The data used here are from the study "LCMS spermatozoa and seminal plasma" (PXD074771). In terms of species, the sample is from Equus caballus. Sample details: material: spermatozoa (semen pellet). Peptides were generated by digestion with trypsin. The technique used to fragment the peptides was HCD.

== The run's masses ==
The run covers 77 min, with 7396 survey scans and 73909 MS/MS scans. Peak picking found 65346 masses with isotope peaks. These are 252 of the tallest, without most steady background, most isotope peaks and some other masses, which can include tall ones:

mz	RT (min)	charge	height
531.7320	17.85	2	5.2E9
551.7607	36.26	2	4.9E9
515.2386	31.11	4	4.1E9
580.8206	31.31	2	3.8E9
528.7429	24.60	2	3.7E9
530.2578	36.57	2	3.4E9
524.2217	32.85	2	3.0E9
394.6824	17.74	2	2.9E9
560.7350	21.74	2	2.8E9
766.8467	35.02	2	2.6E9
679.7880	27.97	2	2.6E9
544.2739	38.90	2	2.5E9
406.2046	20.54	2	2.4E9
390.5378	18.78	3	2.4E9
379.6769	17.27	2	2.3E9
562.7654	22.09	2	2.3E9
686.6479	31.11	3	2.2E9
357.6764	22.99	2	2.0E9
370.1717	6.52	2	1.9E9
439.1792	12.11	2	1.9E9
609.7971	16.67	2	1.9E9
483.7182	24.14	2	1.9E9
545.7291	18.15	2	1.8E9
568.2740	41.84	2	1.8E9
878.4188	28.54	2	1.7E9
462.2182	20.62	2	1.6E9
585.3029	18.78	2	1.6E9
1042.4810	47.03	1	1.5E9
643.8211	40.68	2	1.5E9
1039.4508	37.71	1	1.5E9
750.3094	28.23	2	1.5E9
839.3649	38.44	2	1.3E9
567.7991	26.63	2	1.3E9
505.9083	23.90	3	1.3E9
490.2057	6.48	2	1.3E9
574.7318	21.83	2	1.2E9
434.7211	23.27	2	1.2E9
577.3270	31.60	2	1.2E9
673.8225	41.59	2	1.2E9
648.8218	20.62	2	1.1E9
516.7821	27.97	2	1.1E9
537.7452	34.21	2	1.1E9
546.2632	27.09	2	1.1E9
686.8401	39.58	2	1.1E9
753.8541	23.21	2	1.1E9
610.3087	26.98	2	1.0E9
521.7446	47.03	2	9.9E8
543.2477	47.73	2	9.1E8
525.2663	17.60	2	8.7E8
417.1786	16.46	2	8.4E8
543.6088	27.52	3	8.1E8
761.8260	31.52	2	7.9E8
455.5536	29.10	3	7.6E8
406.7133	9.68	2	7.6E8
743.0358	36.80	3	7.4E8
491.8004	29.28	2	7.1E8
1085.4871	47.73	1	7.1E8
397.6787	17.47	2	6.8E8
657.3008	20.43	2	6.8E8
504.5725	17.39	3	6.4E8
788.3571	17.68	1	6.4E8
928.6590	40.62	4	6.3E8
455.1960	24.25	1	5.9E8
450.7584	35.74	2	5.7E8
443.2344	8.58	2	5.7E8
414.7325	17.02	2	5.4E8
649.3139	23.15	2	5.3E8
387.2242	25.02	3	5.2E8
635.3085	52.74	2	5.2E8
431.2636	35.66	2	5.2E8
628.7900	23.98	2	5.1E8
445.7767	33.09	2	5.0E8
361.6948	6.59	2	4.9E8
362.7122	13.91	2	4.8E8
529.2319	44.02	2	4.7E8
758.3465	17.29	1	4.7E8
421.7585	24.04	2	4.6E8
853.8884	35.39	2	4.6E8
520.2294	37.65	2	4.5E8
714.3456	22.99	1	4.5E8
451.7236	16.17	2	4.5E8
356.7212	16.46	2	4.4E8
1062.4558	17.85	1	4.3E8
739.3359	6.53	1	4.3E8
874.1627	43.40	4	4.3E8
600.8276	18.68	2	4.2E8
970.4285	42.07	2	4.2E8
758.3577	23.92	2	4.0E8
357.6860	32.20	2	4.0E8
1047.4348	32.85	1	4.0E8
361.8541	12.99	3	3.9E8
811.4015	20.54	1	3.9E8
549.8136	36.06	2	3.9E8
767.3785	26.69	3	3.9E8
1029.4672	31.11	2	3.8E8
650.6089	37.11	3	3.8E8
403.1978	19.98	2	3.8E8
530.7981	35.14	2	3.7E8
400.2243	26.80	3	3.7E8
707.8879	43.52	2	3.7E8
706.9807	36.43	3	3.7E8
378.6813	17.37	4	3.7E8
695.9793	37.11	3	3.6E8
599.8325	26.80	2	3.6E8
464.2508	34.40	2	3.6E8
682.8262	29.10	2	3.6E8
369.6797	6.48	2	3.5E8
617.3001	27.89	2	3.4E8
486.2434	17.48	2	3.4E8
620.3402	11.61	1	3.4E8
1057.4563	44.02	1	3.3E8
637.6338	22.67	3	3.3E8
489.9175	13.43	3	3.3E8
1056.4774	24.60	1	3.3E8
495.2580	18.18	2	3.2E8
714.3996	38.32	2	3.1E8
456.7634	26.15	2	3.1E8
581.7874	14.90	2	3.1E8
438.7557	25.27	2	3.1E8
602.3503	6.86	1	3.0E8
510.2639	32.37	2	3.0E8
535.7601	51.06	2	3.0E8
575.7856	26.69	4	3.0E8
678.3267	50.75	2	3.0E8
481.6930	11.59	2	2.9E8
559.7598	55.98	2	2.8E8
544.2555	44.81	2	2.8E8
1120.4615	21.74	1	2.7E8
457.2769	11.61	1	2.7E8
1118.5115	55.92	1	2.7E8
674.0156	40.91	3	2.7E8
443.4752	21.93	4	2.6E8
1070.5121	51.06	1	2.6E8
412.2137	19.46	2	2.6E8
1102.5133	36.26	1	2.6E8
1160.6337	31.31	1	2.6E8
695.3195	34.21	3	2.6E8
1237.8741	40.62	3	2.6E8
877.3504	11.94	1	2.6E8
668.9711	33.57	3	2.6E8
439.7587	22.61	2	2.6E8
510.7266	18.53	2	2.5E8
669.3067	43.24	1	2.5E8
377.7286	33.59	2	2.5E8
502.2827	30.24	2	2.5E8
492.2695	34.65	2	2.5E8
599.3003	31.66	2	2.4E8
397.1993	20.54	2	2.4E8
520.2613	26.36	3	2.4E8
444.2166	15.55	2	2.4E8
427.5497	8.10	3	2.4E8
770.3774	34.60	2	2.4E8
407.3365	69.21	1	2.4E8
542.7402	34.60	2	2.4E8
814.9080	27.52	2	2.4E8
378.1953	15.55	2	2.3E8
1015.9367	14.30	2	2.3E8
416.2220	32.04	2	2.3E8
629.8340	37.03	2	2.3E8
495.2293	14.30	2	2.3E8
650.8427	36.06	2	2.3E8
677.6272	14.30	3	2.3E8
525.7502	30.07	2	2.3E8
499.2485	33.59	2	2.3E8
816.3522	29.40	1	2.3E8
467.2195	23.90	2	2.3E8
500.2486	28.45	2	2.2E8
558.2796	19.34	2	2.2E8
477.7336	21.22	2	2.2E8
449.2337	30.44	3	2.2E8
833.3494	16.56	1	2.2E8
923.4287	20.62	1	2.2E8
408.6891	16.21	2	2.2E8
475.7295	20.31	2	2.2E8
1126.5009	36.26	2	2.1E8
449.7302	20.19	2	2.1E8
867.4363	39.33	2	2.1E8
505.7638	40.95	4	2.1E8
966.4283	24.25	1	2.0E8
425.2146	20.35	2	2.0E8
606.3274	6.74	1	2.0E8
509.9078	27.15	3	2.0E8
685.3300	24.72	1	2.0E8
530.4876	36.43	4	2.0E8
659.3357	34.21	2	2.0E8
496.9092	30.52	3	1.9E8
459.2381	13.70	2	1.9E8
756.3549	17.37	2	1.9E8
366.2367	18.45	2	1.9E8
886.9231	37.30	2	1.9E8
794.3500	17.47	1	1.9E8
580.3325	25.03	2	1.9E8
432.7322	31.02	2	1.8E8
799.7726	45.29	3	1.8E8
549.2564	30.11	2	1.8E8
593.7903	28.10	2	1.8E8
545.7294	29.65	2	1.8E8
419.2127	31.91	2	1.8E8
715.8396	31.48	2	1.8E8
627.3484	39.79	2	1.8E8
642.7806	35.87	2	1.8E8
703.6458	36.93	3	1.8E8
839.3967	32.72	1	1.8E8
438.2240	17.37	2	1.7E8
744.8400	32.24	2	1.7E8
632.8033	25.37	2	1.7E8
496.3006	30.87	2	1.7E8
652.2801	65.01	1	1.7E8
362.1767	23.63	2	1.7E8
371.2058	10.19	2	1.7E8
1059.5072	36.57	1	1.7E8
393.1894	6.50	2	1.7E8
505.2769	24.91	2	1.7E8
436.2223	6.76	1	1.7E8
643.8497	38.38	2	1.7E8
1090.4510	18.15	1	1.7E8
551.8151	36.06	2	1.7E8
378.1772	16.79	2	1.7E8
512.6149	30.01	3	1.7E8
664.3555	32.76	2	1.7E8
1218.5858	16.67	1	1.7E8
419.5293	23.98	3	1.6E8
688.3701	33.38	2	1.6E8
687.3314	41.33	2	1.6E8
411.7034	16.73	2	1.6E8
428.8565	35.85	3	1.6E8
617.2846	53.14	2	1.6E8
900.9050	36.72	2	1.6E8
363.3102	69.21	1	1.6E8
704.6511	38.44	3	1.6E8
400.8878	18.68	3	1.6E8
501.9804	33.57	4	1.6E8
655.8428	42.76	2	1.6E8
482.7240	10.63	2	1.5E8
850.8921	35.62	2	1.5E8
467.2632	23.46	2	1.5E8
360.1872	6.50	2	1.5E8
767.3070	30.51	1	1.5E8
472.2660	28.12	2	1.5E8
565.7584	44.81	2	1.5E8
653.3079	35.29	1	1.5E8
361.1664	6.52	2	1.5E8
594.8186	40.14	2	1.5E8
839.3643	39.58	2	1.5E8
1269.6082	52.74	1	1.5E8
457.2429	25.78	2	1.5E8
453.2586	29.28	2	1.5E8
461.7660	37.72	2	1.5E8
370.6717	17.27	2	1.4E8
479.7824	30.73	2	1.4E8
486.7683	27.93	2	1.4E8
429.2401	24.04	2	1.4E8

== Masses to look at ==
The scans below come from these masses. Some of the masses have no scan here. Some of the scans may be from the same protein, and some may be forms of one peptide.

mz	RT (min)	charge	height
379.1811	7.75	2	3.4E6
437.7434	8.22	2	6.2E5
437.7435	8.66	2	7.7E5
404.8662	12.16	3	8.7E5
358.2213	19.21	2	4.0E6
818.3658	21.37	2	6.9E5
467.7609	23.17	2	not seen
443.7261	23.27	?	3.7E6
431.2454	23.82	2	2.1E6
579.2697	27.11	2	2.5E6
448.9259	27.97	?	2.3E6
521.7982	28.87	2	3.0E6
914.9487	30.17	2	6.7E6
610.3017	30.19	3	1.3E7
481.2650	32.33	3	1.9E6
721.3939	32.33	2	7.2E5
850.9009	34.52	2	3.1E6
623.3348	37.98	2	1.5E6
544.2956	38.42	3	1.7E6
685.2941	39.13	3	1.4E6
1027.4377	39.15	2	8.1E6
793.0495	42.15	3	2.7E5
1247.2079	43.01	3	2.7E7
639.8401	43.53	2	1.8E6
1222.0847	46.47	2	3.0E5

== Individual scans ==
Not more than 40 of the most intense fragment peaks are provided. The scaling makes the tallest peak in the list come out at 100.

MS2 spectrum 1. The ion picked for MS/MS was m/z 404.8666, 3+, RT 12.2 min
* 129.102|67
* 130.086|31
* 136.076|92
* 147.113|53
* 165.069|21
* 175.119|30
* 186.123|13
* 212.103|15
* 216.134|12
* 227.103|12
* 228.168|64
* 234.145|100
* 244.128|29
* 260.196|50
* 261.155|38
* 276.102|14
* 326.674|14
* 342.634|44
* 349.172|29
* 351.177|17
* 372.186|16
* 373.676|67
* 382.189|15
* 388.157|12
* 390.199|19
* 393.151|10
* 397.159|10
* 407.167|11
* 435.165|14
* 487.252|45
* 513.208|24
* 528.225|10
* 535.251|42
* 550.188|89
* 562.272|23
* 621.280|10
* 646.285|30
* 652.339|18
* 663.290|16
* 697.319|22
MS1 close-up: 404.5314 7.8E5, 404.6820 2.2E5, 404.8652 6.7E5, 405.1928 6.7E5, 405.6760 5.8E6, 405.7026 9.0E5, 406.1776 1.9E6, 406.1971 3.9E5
Fragment matches:
129.102 → y1-H2O
130.086 → y1-NH3
136.076 → immonium Y
147.113 → y1
186.123 → a2
244.128 → y5 2+
261.155 → y3
351.177 → b3
372.186 → y4-H2O
373.676 → y7-H2O 2+
390.199 → y4
487.252 → y5
562.272 → b5
Assignment: NVHPNYPEGGK isolated at M+1
How sure: 99%

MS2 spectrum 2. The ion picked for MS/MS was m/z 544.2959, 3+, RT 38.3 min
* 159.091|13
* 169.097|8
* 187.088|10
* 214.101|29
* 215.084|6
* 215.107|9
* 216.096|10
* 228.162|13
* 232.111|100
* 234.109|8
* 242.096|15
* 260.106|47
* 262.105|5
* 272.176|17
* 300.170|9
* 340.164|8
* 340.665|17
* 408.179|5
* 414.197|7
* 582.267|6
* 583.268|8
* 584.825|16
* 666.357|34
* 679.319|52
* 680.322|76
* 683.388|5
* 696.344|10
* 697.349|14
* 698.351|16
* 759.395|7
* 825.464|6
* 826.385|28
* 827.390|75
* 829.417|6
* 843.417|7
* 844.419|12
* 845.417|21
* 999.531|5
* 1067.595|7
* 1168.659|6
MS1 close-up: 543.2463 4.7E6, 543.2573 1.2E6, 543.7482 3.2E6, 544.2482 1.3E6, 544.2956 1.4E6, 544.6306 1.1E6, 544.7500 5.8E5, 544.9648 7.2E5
Fragment matches:
159.091 → immonium W
272.176 → a2
300.170 → b2
584.825 → y10 2+
666.357 → y11 2+
683.388 → y6
759.395 → y12 2+
1067.595 → y9
1168.659 → y10
Assignment: LWYTLDRPPVGWK
How sure: 90%

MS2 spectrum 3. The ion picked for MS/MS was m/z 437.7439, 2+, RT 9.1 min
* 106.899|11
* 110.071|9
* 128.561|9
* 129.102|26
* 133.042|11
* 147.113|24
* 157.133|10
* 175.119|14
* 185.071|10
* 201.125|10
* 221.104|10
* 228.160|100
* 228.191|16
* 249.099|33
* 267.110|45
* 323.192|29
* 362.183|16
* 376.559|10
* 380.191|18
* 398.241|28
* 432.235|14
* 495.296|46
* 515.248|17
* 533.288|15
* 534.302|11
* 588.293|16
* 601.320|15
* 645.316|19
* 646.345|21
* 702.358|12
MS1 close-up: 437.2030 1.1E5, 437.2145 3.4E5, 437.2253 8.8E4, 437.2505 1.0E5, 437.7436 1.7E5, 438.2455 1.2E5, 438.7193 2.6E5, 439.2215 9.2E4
Fragment matches:
110.071 → immonium H
129.102 → y1-H2O
147.113 → y1
249.099 → b2-H2O
267.110 → b2
362.183 → b3-H2O
380.191 → b3
398.241 → y4
495.296 → y5
Assignment: EHLPPPGK
How sure: 98%

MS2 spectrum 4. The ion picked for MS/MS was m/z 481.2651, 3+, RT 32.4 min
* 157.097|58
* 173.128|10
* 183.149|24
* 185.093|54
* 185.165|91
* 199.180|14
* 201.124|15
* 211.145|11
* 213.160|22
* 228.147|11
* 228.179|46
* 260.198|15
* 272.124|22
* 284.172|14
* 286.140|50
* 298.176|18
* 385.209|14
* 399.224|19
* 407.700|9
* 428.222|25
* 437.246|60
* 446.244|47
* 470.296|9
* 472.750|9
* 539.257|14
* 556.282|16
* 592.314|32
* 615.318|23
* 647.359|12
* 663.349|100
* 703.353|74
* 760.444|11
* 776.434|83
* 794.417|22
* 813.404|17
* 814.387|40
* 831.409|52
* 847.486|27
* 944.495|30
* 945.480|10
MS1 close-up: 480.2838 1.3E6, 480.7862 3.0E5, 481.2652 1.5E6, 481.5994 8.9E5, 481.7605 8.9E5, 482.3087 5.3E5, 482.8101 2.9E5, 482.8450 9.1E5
Fragment matches:
185.165 → a2
213.160 → b2
272.124 → internal VGD
284.172 → y2
286.140 → internal GDL
385.209 → b4
399.224 → internal GDLL
407.700 → y7-NH3 2+
428.222 → y4
472.750 → y8 2+
539.257 → y5-NH3
556.282 → y5
615.318 → y11 2+
703.353 → y6
813.404 → y7-H2O
814.387 → y7-NH3
831.409 → y7
944.495 → y8
Assignment: IVGDLLQFQGSHK
How sure: 99%

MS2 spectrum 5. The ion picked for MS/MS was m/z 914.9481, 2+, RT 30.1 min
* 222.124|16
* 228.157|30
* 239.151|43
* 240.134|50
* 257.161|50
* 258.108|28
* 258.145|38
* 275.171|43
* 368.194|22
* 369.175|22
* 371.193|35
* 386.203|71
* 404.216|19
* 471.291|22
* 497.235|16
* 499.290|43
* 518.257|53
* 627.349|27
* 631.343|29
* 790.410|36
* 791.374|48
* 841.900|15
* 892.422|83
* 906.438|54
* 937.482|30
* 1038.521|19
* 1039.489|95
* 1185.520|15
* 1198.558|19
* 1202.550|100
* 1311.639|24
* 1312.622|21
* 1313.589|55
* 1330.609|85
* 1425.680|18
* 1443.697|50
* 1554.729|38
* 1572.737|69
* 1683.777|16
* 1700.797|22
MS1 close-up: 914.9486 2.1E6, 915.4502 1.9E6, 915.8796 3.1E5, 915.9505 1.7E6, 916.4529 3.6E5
Fragment matches:
239.151 → b2-H2O
240.134 → b2-NH3
257.161 → b2
258.108 → internal QE
258.145 → y2-NH3
275.171 → y2
368.194 → b3-H2O
369.175 → b3-NH3
371.193 → internal QEI
386.203 → b3
404.216 → y3
471.291 → a4
499.290 → b4
518.257 → y4
627.349 → b5
631.343 → y5
790.410 → b6
791.374 → y6
841.900 → b13 2+
892.422 → y7
906.438 → precursor-NH3 2+
937.482 → b7
1038.521 → b8
1039.489 → y8
1185.520 → y9-NH3
1198.558 → b9
1202.550 → y9
1311.639 → b10
1313.589 → y10-NH3
1330.609 → y10
1425.680 → b11
1443.697 → y11
1554.729 → b12
1572.737 → y12
1683.777 → y13-NH3
1700.797 → y13
Assignment: KQEIQYFTC[Carbamidomethyl]LNEQK
How sure: 99%

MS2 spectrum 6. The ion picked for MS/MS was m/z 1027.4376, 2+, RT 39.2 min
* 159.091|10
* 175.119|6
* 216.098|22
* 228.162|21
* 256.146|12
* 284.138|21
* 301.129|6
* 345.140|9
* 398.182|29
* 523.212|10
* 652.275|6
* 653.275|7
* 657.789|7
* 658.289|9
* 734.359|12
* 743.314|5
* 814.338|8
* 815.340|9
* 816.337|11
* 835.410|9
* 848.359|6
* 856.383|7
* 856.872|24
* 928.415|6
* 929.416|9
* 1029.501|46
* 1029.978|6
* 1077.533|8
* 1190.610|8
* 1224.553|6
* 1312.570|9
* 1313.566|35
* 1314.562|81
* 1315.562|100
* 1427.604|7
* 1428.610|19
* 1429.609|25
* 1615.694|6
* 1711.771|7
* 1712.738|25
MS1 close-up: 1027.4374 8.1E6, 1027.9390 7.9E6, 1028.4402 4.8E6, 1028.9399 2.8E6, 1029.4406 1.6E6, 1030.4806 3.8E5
Fragment matches:
159.091 → immonium W
175.119 → y1
216.098 → b2
345.140 → b3
523.212 → y4
814.338 → y6
1312.570 → y10
Assignment: SQEPWNPC[Carbamidomethyl]QLYQGMC[Carbamidomethyl]R
How sure: 90%

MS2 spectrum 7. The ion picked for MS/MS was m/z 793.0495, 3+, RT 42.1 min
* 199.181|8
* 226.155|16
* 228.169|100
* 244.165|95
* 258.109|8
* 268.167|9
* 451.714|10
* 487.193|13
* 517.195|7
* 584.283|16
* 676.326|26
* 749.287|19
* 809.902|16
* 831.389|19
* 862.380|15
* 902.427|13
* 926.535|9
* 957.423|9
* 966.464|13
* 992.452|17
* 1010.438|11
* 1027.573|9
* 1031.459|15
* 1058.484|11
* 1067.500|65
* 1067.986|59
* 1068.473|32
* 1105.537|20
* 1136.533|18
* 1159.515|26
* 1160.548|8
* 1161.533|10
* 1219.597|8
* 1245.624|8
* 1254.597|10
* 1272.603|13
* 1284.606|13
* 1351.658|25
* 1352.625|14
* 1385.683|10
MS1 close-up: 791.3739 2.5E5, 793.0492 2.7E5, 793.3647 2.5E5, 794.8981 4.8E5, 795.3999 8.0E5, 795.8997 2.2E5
Fragment matches:
226.155 → y2-H2O
244.165 → y2
258.109 → internal EQ
451.714 → b8 2+
487.193 → internal DHFS
831.389 → b7
902.427 → b8
966.464 → b16 2+
992.452 → y8
1031.459 → b9
1058.484 → b18-H2O 2+
1067.500 → b18 2+
1105.537 → y9
1136.533 → y19-H2O 2+
1159.515 → b10
1254.597 → b11-H2O
1272.603 → b11
1385.683 → b12
Assignment: SREDLTEAEQIIFDHFSDPK
How sure: 90%

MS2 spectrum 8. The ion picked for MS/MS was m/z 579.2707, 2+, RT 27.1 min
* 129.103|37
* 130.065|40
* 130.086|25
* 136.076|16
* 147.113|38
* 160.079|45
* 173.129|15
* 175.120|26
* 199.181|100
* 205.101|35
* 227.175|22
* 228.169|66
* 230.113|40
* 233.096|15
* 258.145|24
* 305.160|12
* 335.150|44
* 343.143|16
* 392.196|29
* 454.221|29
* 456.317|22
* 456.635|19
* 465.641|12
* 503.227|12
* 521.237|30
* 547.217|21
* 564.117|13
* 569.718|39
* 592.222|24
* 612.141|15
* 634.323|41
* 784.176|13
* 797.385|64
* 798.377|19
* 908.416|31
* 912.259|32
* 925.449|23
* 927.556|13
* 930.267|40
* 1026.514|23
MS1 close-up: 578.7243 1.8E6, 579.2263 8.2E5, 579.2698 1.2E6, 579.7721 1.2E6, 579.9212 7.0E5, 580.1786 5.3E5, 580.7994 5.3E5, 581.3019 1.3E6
Fragment matches:
129.103 → y1-H2O
130.086 → y1-NH3
136.076 → immonium Y
147.113 → y1
205.101 → a2
233.096 → b2
343.143 → b3-H2O
392.196 → y3
454.221 → y7-H2O 2+
503.227 → y4-H2O
521.237 → y4
634.323 → y5
797.385 → y6
908.416 → y7-NH3
925.449 → y7
Assignment: MTQYLENMK
How sure: 99%

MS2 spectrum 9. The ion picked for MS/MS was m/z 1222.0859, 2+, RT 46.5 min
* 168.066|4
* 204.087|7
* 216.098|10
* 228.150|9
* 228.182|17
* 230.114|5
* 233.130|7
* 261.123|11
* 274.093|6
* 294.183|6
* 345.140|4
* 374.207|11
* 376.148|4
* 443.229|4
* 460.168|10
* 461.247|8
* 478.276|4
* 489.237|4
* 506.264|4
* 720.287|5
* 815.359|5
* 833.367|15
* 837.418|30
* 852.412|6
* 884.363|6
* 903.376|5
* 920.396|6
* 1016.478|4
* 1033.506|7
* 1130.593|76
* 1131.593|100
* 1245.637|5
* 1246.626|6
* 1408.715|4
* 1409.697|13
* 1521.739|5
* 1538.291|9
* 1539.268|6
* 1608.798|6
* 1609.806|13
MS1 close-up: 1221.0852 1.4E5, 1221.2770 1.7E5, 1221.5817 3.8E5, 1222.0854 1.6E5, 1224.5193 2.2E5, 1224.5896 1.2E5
Fragment matches:
216.098 → b2
261.123 → y2-NH3
294.183 → internal PPV
345.140 → b3
374.207 → internal PYL
376.148 → internal DPY
460.168 → b4
461.247 → y4-NH3
478.276 → y4
489.237 → internal DPYL
506.264 → internal PPVPD
720.287 → b6
815.359 → b7-H2O
833.367 → b7
837.418 → y7
903.376 → b8-NH3
920.396 → b8
1130.593 → y10
1131.593 → y10 iso1
1608.798 → y14
1609.806 → y14 iso1
Assignment: SQEDPYLSIYDPPVPDFTVMK isolated at M+2
How sure: 99%

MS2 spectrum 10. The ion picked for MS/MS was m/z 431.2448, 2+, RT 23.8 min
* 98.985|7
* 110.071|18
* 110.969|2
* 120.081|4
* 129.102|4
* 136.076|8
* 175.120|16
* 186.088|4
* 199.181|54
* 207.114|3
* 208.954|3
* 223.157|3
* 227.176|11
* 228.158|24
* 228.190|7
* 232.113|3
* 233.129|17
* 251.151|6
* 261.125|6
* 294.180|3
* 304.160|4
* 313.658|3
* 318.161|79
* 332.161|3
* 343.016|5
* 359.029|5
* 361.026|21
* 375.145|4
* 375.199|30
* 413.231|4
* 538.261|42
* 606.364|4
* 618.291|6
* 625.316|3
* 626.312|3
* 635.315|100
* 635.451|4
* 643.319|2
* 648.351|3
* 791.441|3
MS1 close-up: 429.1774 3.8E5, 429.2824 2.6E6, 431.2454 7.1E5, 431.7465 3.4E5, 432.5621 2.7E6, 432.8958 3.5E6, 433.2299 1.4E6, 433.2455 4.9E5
Fragment matches:
136.076 → immonium Y
175.120 → y1
199.181 → a2
227.176 → b2
261.125 → y4-NH3 2+
304.160 → y2
318.161 → y5 2+
332.161 → internal PYA
375.199 → y3
538.261 → y4
618.291 → y5-NH3
635.315 → y5
Assignment: LLPYAER
How sure: 98%

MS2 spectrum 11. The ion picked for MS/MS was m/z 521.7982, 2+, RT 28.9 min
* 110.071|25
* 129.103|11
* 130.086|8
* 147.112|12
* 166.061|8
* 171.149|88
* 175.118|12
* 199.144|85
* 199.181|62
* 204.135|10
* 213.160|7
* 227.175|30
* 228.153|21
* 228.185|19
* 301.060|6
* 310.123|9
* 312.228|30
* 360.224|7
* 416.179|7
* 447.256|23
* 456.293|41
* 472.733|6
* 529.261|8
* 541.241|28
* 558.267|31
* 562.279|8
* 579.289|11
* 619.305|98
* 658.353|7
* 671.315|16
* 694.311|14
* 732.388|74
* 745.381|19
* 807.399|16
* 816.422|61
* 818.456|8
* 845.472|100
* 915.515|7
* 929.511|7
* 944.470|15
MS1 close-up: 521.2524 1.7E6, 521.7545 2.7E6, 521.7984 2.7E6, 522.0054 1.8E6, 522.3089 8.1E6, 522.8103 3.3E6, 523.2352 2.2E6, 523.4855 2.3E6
Fragment matches:
175.118 → y1
199.181 → a2
227.175 → b2
456.293 → y4
658.353 → y6
745.381 → y7
816.422 → y8
929.511 → y9
Assignment: LLASSDPLAR
How sure: 99%

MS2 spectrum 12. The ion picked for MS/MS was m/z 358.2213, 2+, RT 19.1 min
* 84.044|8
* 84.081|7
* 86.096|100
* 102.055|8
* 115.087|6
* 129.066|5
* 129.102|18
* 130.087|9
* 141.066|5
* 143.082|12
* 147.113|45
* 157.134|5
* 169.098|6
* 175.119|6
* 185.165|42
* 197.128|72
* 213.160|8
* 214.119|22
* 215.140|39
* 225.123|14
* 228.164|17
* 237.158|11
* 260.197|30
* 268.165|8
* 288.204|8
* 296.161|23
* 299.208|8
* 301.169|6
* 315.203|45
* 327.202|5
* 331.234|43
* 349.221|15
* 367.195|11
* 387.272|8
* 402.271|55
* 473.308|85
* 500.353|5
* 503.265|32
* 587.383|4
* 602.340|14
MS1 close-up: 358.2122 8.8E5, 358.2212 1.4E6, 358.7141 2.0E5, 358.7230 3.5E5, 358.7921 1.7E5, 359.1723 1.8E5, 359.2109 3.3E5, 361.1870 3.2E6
Fragment matches:
84.044 → immonium E-H2O
84.081 → immonium K-NH3
86.096 → immonium L/I
102.055 → a1
115.087 → internal AA-CO
129.102 → y1-H2O
130.087 → y1-NH3
143.082 → internal AA
147.113 → y1
214.119 → internal AAA
215.140 → a2
225.123 → b2-H2O
237.158 → y5 2+
260.197 → y2
296.161 → b3-H2O
327.202 → internal LAAA
331.234 → y3
367.195 → b4-H2O
402.271 → y4
473.308 → y5
Assignment: ELAAALK
How sure: 98%

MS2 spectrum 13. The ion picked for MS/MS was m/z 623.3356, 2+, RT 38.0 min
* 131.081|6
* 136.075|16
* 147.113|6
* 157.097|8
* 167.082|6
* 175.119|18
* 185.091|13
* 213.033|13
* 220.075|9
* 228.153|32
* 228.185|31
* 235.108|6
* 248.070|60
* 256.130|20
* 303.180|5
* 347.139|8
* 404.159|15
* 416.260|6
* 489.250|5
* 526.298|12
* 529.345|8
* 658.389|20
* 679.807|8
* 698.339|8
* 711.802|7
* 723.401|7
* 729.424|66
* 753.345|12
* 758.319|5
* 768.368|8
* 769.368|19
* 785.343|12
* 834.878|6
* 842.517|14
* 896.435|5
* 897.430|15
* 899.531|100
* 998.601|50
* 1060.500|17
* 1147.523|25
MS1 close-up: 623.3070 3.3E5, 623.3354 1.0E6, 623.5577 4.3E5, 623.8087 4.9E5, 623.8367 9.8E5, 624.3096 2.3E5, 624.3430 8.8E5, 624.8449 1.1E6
Fragment matches:
157.097 → internal VG
175.119 → y1
220.075 → a2
248.070 → b2
303.180 → y2
347.139 → b3
404.159 → b4
416.260 → y3
529.345 → y4
658.389 → y5
729.424 → y6
842.517 → y7
899.531 → y8
998.601 → y9
Assignment: SC[Carbamidomethyl]VGIAELLQR
How sure: 99%

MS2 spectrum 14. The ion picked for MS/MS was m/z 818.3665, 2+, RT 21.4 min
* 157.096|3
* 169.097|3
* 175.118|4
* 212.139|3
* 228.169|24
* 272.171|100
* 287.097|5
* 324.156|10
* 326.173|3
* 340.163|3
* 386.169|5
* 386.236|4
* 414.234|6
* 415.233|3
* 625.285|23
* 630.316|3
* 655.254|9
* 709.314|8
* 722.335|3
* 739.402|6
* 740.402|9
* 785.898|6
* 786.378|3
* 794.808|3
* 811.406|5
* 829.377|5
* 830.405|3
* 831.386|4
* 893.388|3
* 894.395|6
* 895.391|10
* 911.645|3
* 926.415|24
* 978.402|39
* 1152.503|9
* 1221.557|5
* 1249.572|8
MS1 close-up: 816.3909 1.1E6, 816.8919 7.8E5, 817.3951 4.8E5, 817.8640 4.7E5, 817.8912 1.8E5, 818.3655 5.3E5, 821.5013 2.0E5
Fragment matches:
157.096 → b2
169.097 → internal PA
175.118 → y1
272.171 → y2
287.097 → internal GGGD
324.156 → internal PPE
386.169 → b5
625.285 → y12 2+
709.314 → b8
829.377 → y8
926.415 → y9
1152.503 → y11
1249.572 → y12
Assignment: VGGGDPPEPGGC[Carbamidomethyl]PADPR isolated at M+1
How sure: 90%

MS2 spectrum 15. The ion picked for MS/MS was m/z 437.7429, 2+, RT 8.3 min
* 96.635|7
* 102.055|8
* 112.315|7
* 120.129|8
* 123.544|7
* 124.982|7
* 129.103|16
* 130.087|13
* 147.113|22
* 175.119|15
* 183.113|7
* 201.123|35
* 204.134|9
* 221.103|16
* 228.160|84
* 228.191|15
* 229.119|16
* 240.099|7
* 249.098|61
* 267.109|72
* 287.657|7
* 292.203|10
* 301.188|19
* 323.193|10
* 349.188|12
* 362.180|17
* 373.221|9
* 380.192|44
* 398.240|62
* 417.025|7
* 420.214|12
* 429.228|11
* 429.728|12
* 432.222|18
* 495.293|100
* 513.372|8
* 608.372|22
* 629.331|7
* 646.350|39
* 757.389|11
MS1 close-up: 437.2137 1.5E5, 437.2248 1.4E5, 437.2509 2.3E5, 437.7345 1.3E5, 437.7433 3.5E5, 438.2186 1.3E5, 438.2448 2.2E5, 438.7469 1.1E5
The same precursor as scan 3. The peaks in common include scan 3's b2, b3, y1, y4 and y5.
Fragment matches:
102.055 → a1
129.103 → y1-H2O
130.087 → y1-NH3
147.113 → y1
204.134 → y2
249.098 → b2-H2O
267.109 → b2
287.657 → b5 2+
301.188 → y3
349.188 → internal PPPG
362.180 → b3-H2O
373.221 → y7 2+
380.192 → b3
398.240 → y4
429.228 → precursor-NH3 2+
495.293 → y5
608.372 → y6
Assignment: EHLPPPGK
How sure: 99%

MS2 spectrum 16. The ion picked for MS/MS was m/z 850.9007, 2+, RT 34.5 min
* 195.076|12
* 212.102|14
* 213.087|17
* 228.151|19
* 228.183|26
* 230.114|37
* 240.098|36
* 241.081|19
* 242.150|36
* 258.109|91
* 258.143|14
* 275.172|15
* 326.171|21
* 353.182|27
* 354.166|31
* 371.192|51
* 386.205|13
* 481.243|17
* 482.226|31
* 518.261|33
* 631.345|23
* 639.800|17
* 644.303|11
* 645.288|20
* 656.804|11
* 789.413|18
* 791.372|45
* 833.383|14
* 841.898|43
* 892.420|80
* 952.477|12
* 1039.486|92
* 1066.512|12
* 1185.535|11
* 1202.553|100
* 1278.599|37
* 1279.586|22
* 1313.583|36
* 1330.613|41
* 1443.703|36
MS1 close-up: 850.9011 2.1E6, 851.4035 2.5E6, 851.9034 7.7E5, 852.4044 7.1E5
Against scan 5, the neutral mass is about 128.09 Da lighter. The peaks in common include that scan's y4, y5, y6, y7, y8, y9, y10 and y11. Shifted by that mass: scan 5's b3 to 258.109 (b2 here), b4 to 371.192 (b3 here).
Fragment matches:
230.114 → a2
240.098 → b2-H2O
241.081 → b2-NH3
242.150 → internal IQ
258.109 → b2
258.143 → y2-NH3
275.172 → y2
353.182 → b3-H2O
354.166 → b3-NH3
371.192 → b3
386.205 → y3-H2O
481.243 → b4-H2O
482.226 → b4-NH3
518.261 → y4
631.345 → y5
644.303 → b5-H2O
645.288 → b5-NH3
656.804 → y10-H2O 2+
791.372 → y6
841.898 → precursor-H2O 2+
892.420 → y7
1039.486 → y8
1185.535 → y9-NH3
1202.553 → y9
1279.586 → b10-H2O
1313.583 → y10-NH3
1330.613 → y10
1443.703 → y11
Assignment: QEIQYFTC[Carbamidomethyl]LNEQK
How sure: 99%

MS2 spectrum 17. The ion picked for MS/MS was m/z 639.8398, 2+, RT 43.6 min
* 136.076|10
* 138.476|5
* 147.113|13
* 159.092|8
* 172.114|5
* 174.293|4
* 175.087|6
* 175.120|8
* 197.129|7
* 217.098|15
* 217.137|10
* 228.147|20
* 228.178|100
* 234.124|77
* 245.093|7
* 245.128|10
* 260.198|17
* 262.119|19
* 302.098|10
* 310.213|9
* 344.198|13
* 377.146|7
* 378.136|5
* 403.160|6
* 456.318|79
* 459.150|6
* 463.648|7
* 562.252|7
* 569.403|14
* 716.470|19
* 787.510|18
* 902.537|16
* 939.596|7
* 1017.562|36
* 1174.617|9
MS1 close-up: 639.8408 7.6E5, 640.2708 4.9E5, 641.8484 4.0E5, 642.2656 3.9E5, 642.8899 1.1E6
Fragment matches:
147.113 → y1
197.129 → internal PV
234.124 → a2
245.093 → b2-NH3
260.198 → y2
262.119 → b2
302.098 → internal DDA
310.213 → internal LPV
377.146 → b3
456.318 → y4
569.403 → y5
716.470 → y6
787.510 → y7
902.537 → y8
1017.562 → y9
Assignment: NFDDAFLPVLK
How sure: 99%

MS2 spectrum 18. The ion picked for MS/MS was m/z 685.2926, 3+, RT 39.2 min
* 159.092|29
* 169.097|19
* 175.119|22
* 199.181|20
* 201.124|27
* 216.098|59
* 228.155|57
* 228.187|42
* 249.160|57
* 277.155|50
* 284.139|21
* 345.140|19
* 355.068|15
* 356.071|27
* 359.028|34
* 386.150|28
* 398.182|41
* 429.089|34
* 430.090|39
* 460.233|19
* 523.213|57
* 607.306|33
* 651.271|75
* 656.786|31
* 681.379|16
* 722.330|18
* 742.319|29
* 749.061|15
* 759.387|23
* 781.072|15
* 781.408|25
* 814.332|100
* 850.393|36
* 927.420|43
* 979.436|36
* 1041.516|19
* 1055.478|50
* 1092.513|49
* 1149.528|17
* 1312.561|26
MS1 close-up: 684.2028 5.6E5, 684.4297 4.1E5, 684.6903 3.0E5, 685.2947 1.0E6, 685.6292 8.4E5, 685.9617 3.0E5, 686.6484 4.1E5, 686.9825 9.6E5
The same neutral mass as scan 6, at another charge and at about the same time. Recurring here: that scan's b2, b3, y1, y4, y6 and y10.
Fragment matches:
159.092 → immonium W
175.119 → y1
216.098 → b2
345.140 → b3
386.150 → internal PC[Carbamidomethyl]Q
398.182 → internal PWN
523.213 → y4
651.271 → y5
656.786 → y10 2+
742.319 → b6
814.332 → y6
927.420 → y7
1055.478 → y8
1312.561 → y10
Assignment: SQEPWNPC[Carbamidomethyl]QLYQGMC[Carbamidomethyl]R
How sure: 99%

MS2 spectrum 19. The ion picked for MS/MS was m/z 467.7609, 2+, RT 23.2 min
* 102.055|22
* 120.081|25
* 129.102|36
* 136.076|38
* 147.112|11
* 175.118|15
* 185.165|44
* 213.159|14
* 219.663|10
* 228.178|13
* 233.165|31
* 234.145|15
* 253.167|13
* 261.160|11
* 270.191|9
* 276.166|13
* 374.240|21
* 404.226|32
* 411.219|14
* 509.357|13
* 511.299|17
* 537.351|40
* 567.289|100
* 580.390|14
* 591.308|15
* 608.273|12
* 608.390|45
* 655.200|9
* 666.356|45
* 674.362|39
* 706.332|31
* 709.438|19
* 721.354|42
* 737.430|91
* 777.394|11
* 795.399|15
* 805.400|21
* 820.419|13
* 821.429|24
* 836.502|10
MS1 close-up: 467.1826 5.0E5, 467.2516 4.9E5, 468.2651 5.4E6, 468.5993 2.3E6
Fragment matches:
120.081 → immonium F
129.102 → y1-H2O
136.076 → immonium Y
147.112 → y1
233.165 → a2
261.160 → b2
374.240 → y4
411.219 → y7 2+
511.299 → y5
674.362 → y6
821.429 → y7
Assignment: LFYHGLGK
How sure: 99%
Further peaks fit a co-eluting peptide: LRPVAAEVYQTR (3+, m/z 468.26): y1 175.118, b2 270.191, y2 276.166, y3 404.226, b5 537.351, y4 567.289, b6 608.390, y5 666.356, b7 737.430, y6 795.399, b8 836.502

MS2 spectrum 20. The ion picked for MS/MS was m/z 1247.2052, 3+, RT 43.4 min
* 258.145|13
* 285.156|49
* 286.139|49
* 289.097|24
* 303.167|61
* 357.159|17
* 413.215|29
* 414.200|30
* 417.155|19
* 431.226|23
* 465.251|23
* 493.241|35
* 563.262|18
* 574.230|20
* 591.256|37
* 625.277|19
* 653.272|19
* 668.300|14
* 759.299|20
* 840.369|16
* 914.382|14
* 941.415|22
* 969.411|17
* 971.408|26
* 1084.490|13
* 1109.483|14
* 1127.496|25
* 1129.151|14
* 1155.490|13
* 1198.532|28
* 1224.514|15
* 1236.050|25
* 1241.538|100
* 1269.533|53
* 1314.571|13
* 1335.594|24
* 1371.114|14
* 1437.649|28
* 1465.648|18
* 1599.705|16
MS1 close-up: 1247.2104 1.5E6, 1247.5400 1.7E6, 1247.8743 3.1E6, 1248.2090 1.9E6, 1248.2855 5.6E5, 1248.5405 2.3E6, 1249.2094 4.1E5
Fragment matches: -
Assignment: unknown

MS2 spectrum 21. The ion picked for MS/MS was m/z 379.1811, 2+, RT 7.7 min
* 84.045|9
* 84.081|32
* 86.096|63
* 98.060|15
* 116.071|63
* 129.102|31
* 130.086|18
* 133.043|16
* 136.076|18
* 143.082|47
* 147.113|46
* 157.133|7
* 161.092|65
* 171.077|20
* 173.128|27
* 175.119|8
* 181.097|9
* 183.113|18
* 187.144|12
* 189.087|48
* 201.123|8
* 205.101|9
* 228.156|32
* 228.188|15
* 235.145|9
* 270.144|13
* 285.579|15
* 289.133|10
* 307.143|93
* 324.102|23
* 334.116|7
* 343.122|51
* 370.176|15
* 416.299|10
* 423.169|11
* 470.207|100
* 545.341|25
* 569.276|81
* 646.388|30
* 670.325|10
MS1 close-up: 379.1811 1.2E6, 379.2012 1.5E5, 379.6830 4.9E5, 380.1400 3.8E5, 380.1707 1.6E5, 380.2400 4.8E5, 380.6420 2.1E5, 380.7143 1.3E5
Fragment matches: -
Assignment: unknown

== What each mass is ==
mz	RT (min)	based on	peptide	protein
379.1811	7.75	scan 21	unknown	-
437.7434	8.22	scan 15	EHLPPPGK	CYB5R2
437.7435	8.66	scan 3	EHLPPPGK	CYB5R2
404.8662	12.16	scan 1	NVHPNYPEGGK isolated at M+1	CYB5R2
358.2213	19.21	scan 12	ELAAALK	ANXA2
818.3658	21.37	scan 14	VGGGDPPEPGGC[Carbamidomethyl]PADPR isolated at M+1	PSME4
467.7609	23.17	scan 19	LFYHGLGK	CYB5R2
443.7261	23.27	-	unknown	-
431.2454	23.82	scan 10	LLPYAER	PSME4
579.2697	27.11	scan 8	MTQYLENMK	CYB5R2
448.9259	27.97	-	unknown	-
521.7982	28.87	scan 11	LLASSDPLAR	MPI
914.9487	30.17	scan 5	KQEIQYFTC[Carbamidomethyl]LNEQK	DEFB116
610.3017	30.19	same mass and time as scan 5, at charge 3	KQEIQYFTC[Carbamidomethyl]LNEQK	DEFB116
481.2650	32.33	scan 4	IVGDLLQFQGSHK	PSME4
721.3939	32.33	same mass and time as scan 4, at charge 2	IVGDLLQFQGSHK	PSME4
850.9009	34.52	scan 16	QEIQYFTC[Carbamidomethyl]LNEQK	DEFB116
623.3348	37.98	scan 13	SC[Carbamidomethyl]VGIAELLQR	PSME4
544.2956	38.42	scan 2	LWYTLDRPPVGWK	CYB5R2
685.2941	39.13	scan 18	SQEPWNPC[Carbamidomethyl]QLYQGMC[Carbamidomethyl]R	DEFB116
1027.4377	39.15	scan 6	SQEPWNPC[Carbamidomethyl]QLYQGMC[Carbamidomethyl]R	DEFB116
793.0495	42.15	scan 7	SREDLTEAEQIIFDHFSDPK	PSME4
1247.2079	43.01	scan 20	unknown	-
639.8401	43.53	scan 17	NFDDAFLPVLK	PSME4
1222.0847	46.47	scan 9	SQEDPYLSIYDPPVPDFTVMK isolated at M+2	MPI

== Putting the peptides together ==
- Scans 1, 2, 3, 8, 15 and 19: 5 peptides of NADH-cytochrome b5 reductase (CYB5R2, F7DV24). These scans cover residues 127-146, 160-167, 246-258 and 271-278 of its 312 residues.
- Scans 4, 7, 10, 13, 14 and 17: 6 peptides of Proteasome activator complex subunit 4 (PSME4, A0A3Q2HLW1). These scans cover residues 7-23, 36-42, 917-929, 1120-1130, 1319-1338 and 1372-1382 of its 1864 residues.
- Scans 5, 6, 16 and 18: 3 peptides of Beta-defensin (DEFB116, A0A3Q2HWY8). These scans cover residues 33-48 and 53-66 of its 90 residues.
- Scans 9 and 11: 2 peptides of Mannose-6-phosphate isomerase (MPI, A0A9L0S621). These scans cover residues 74-83 and 373-393 of its 467 residues.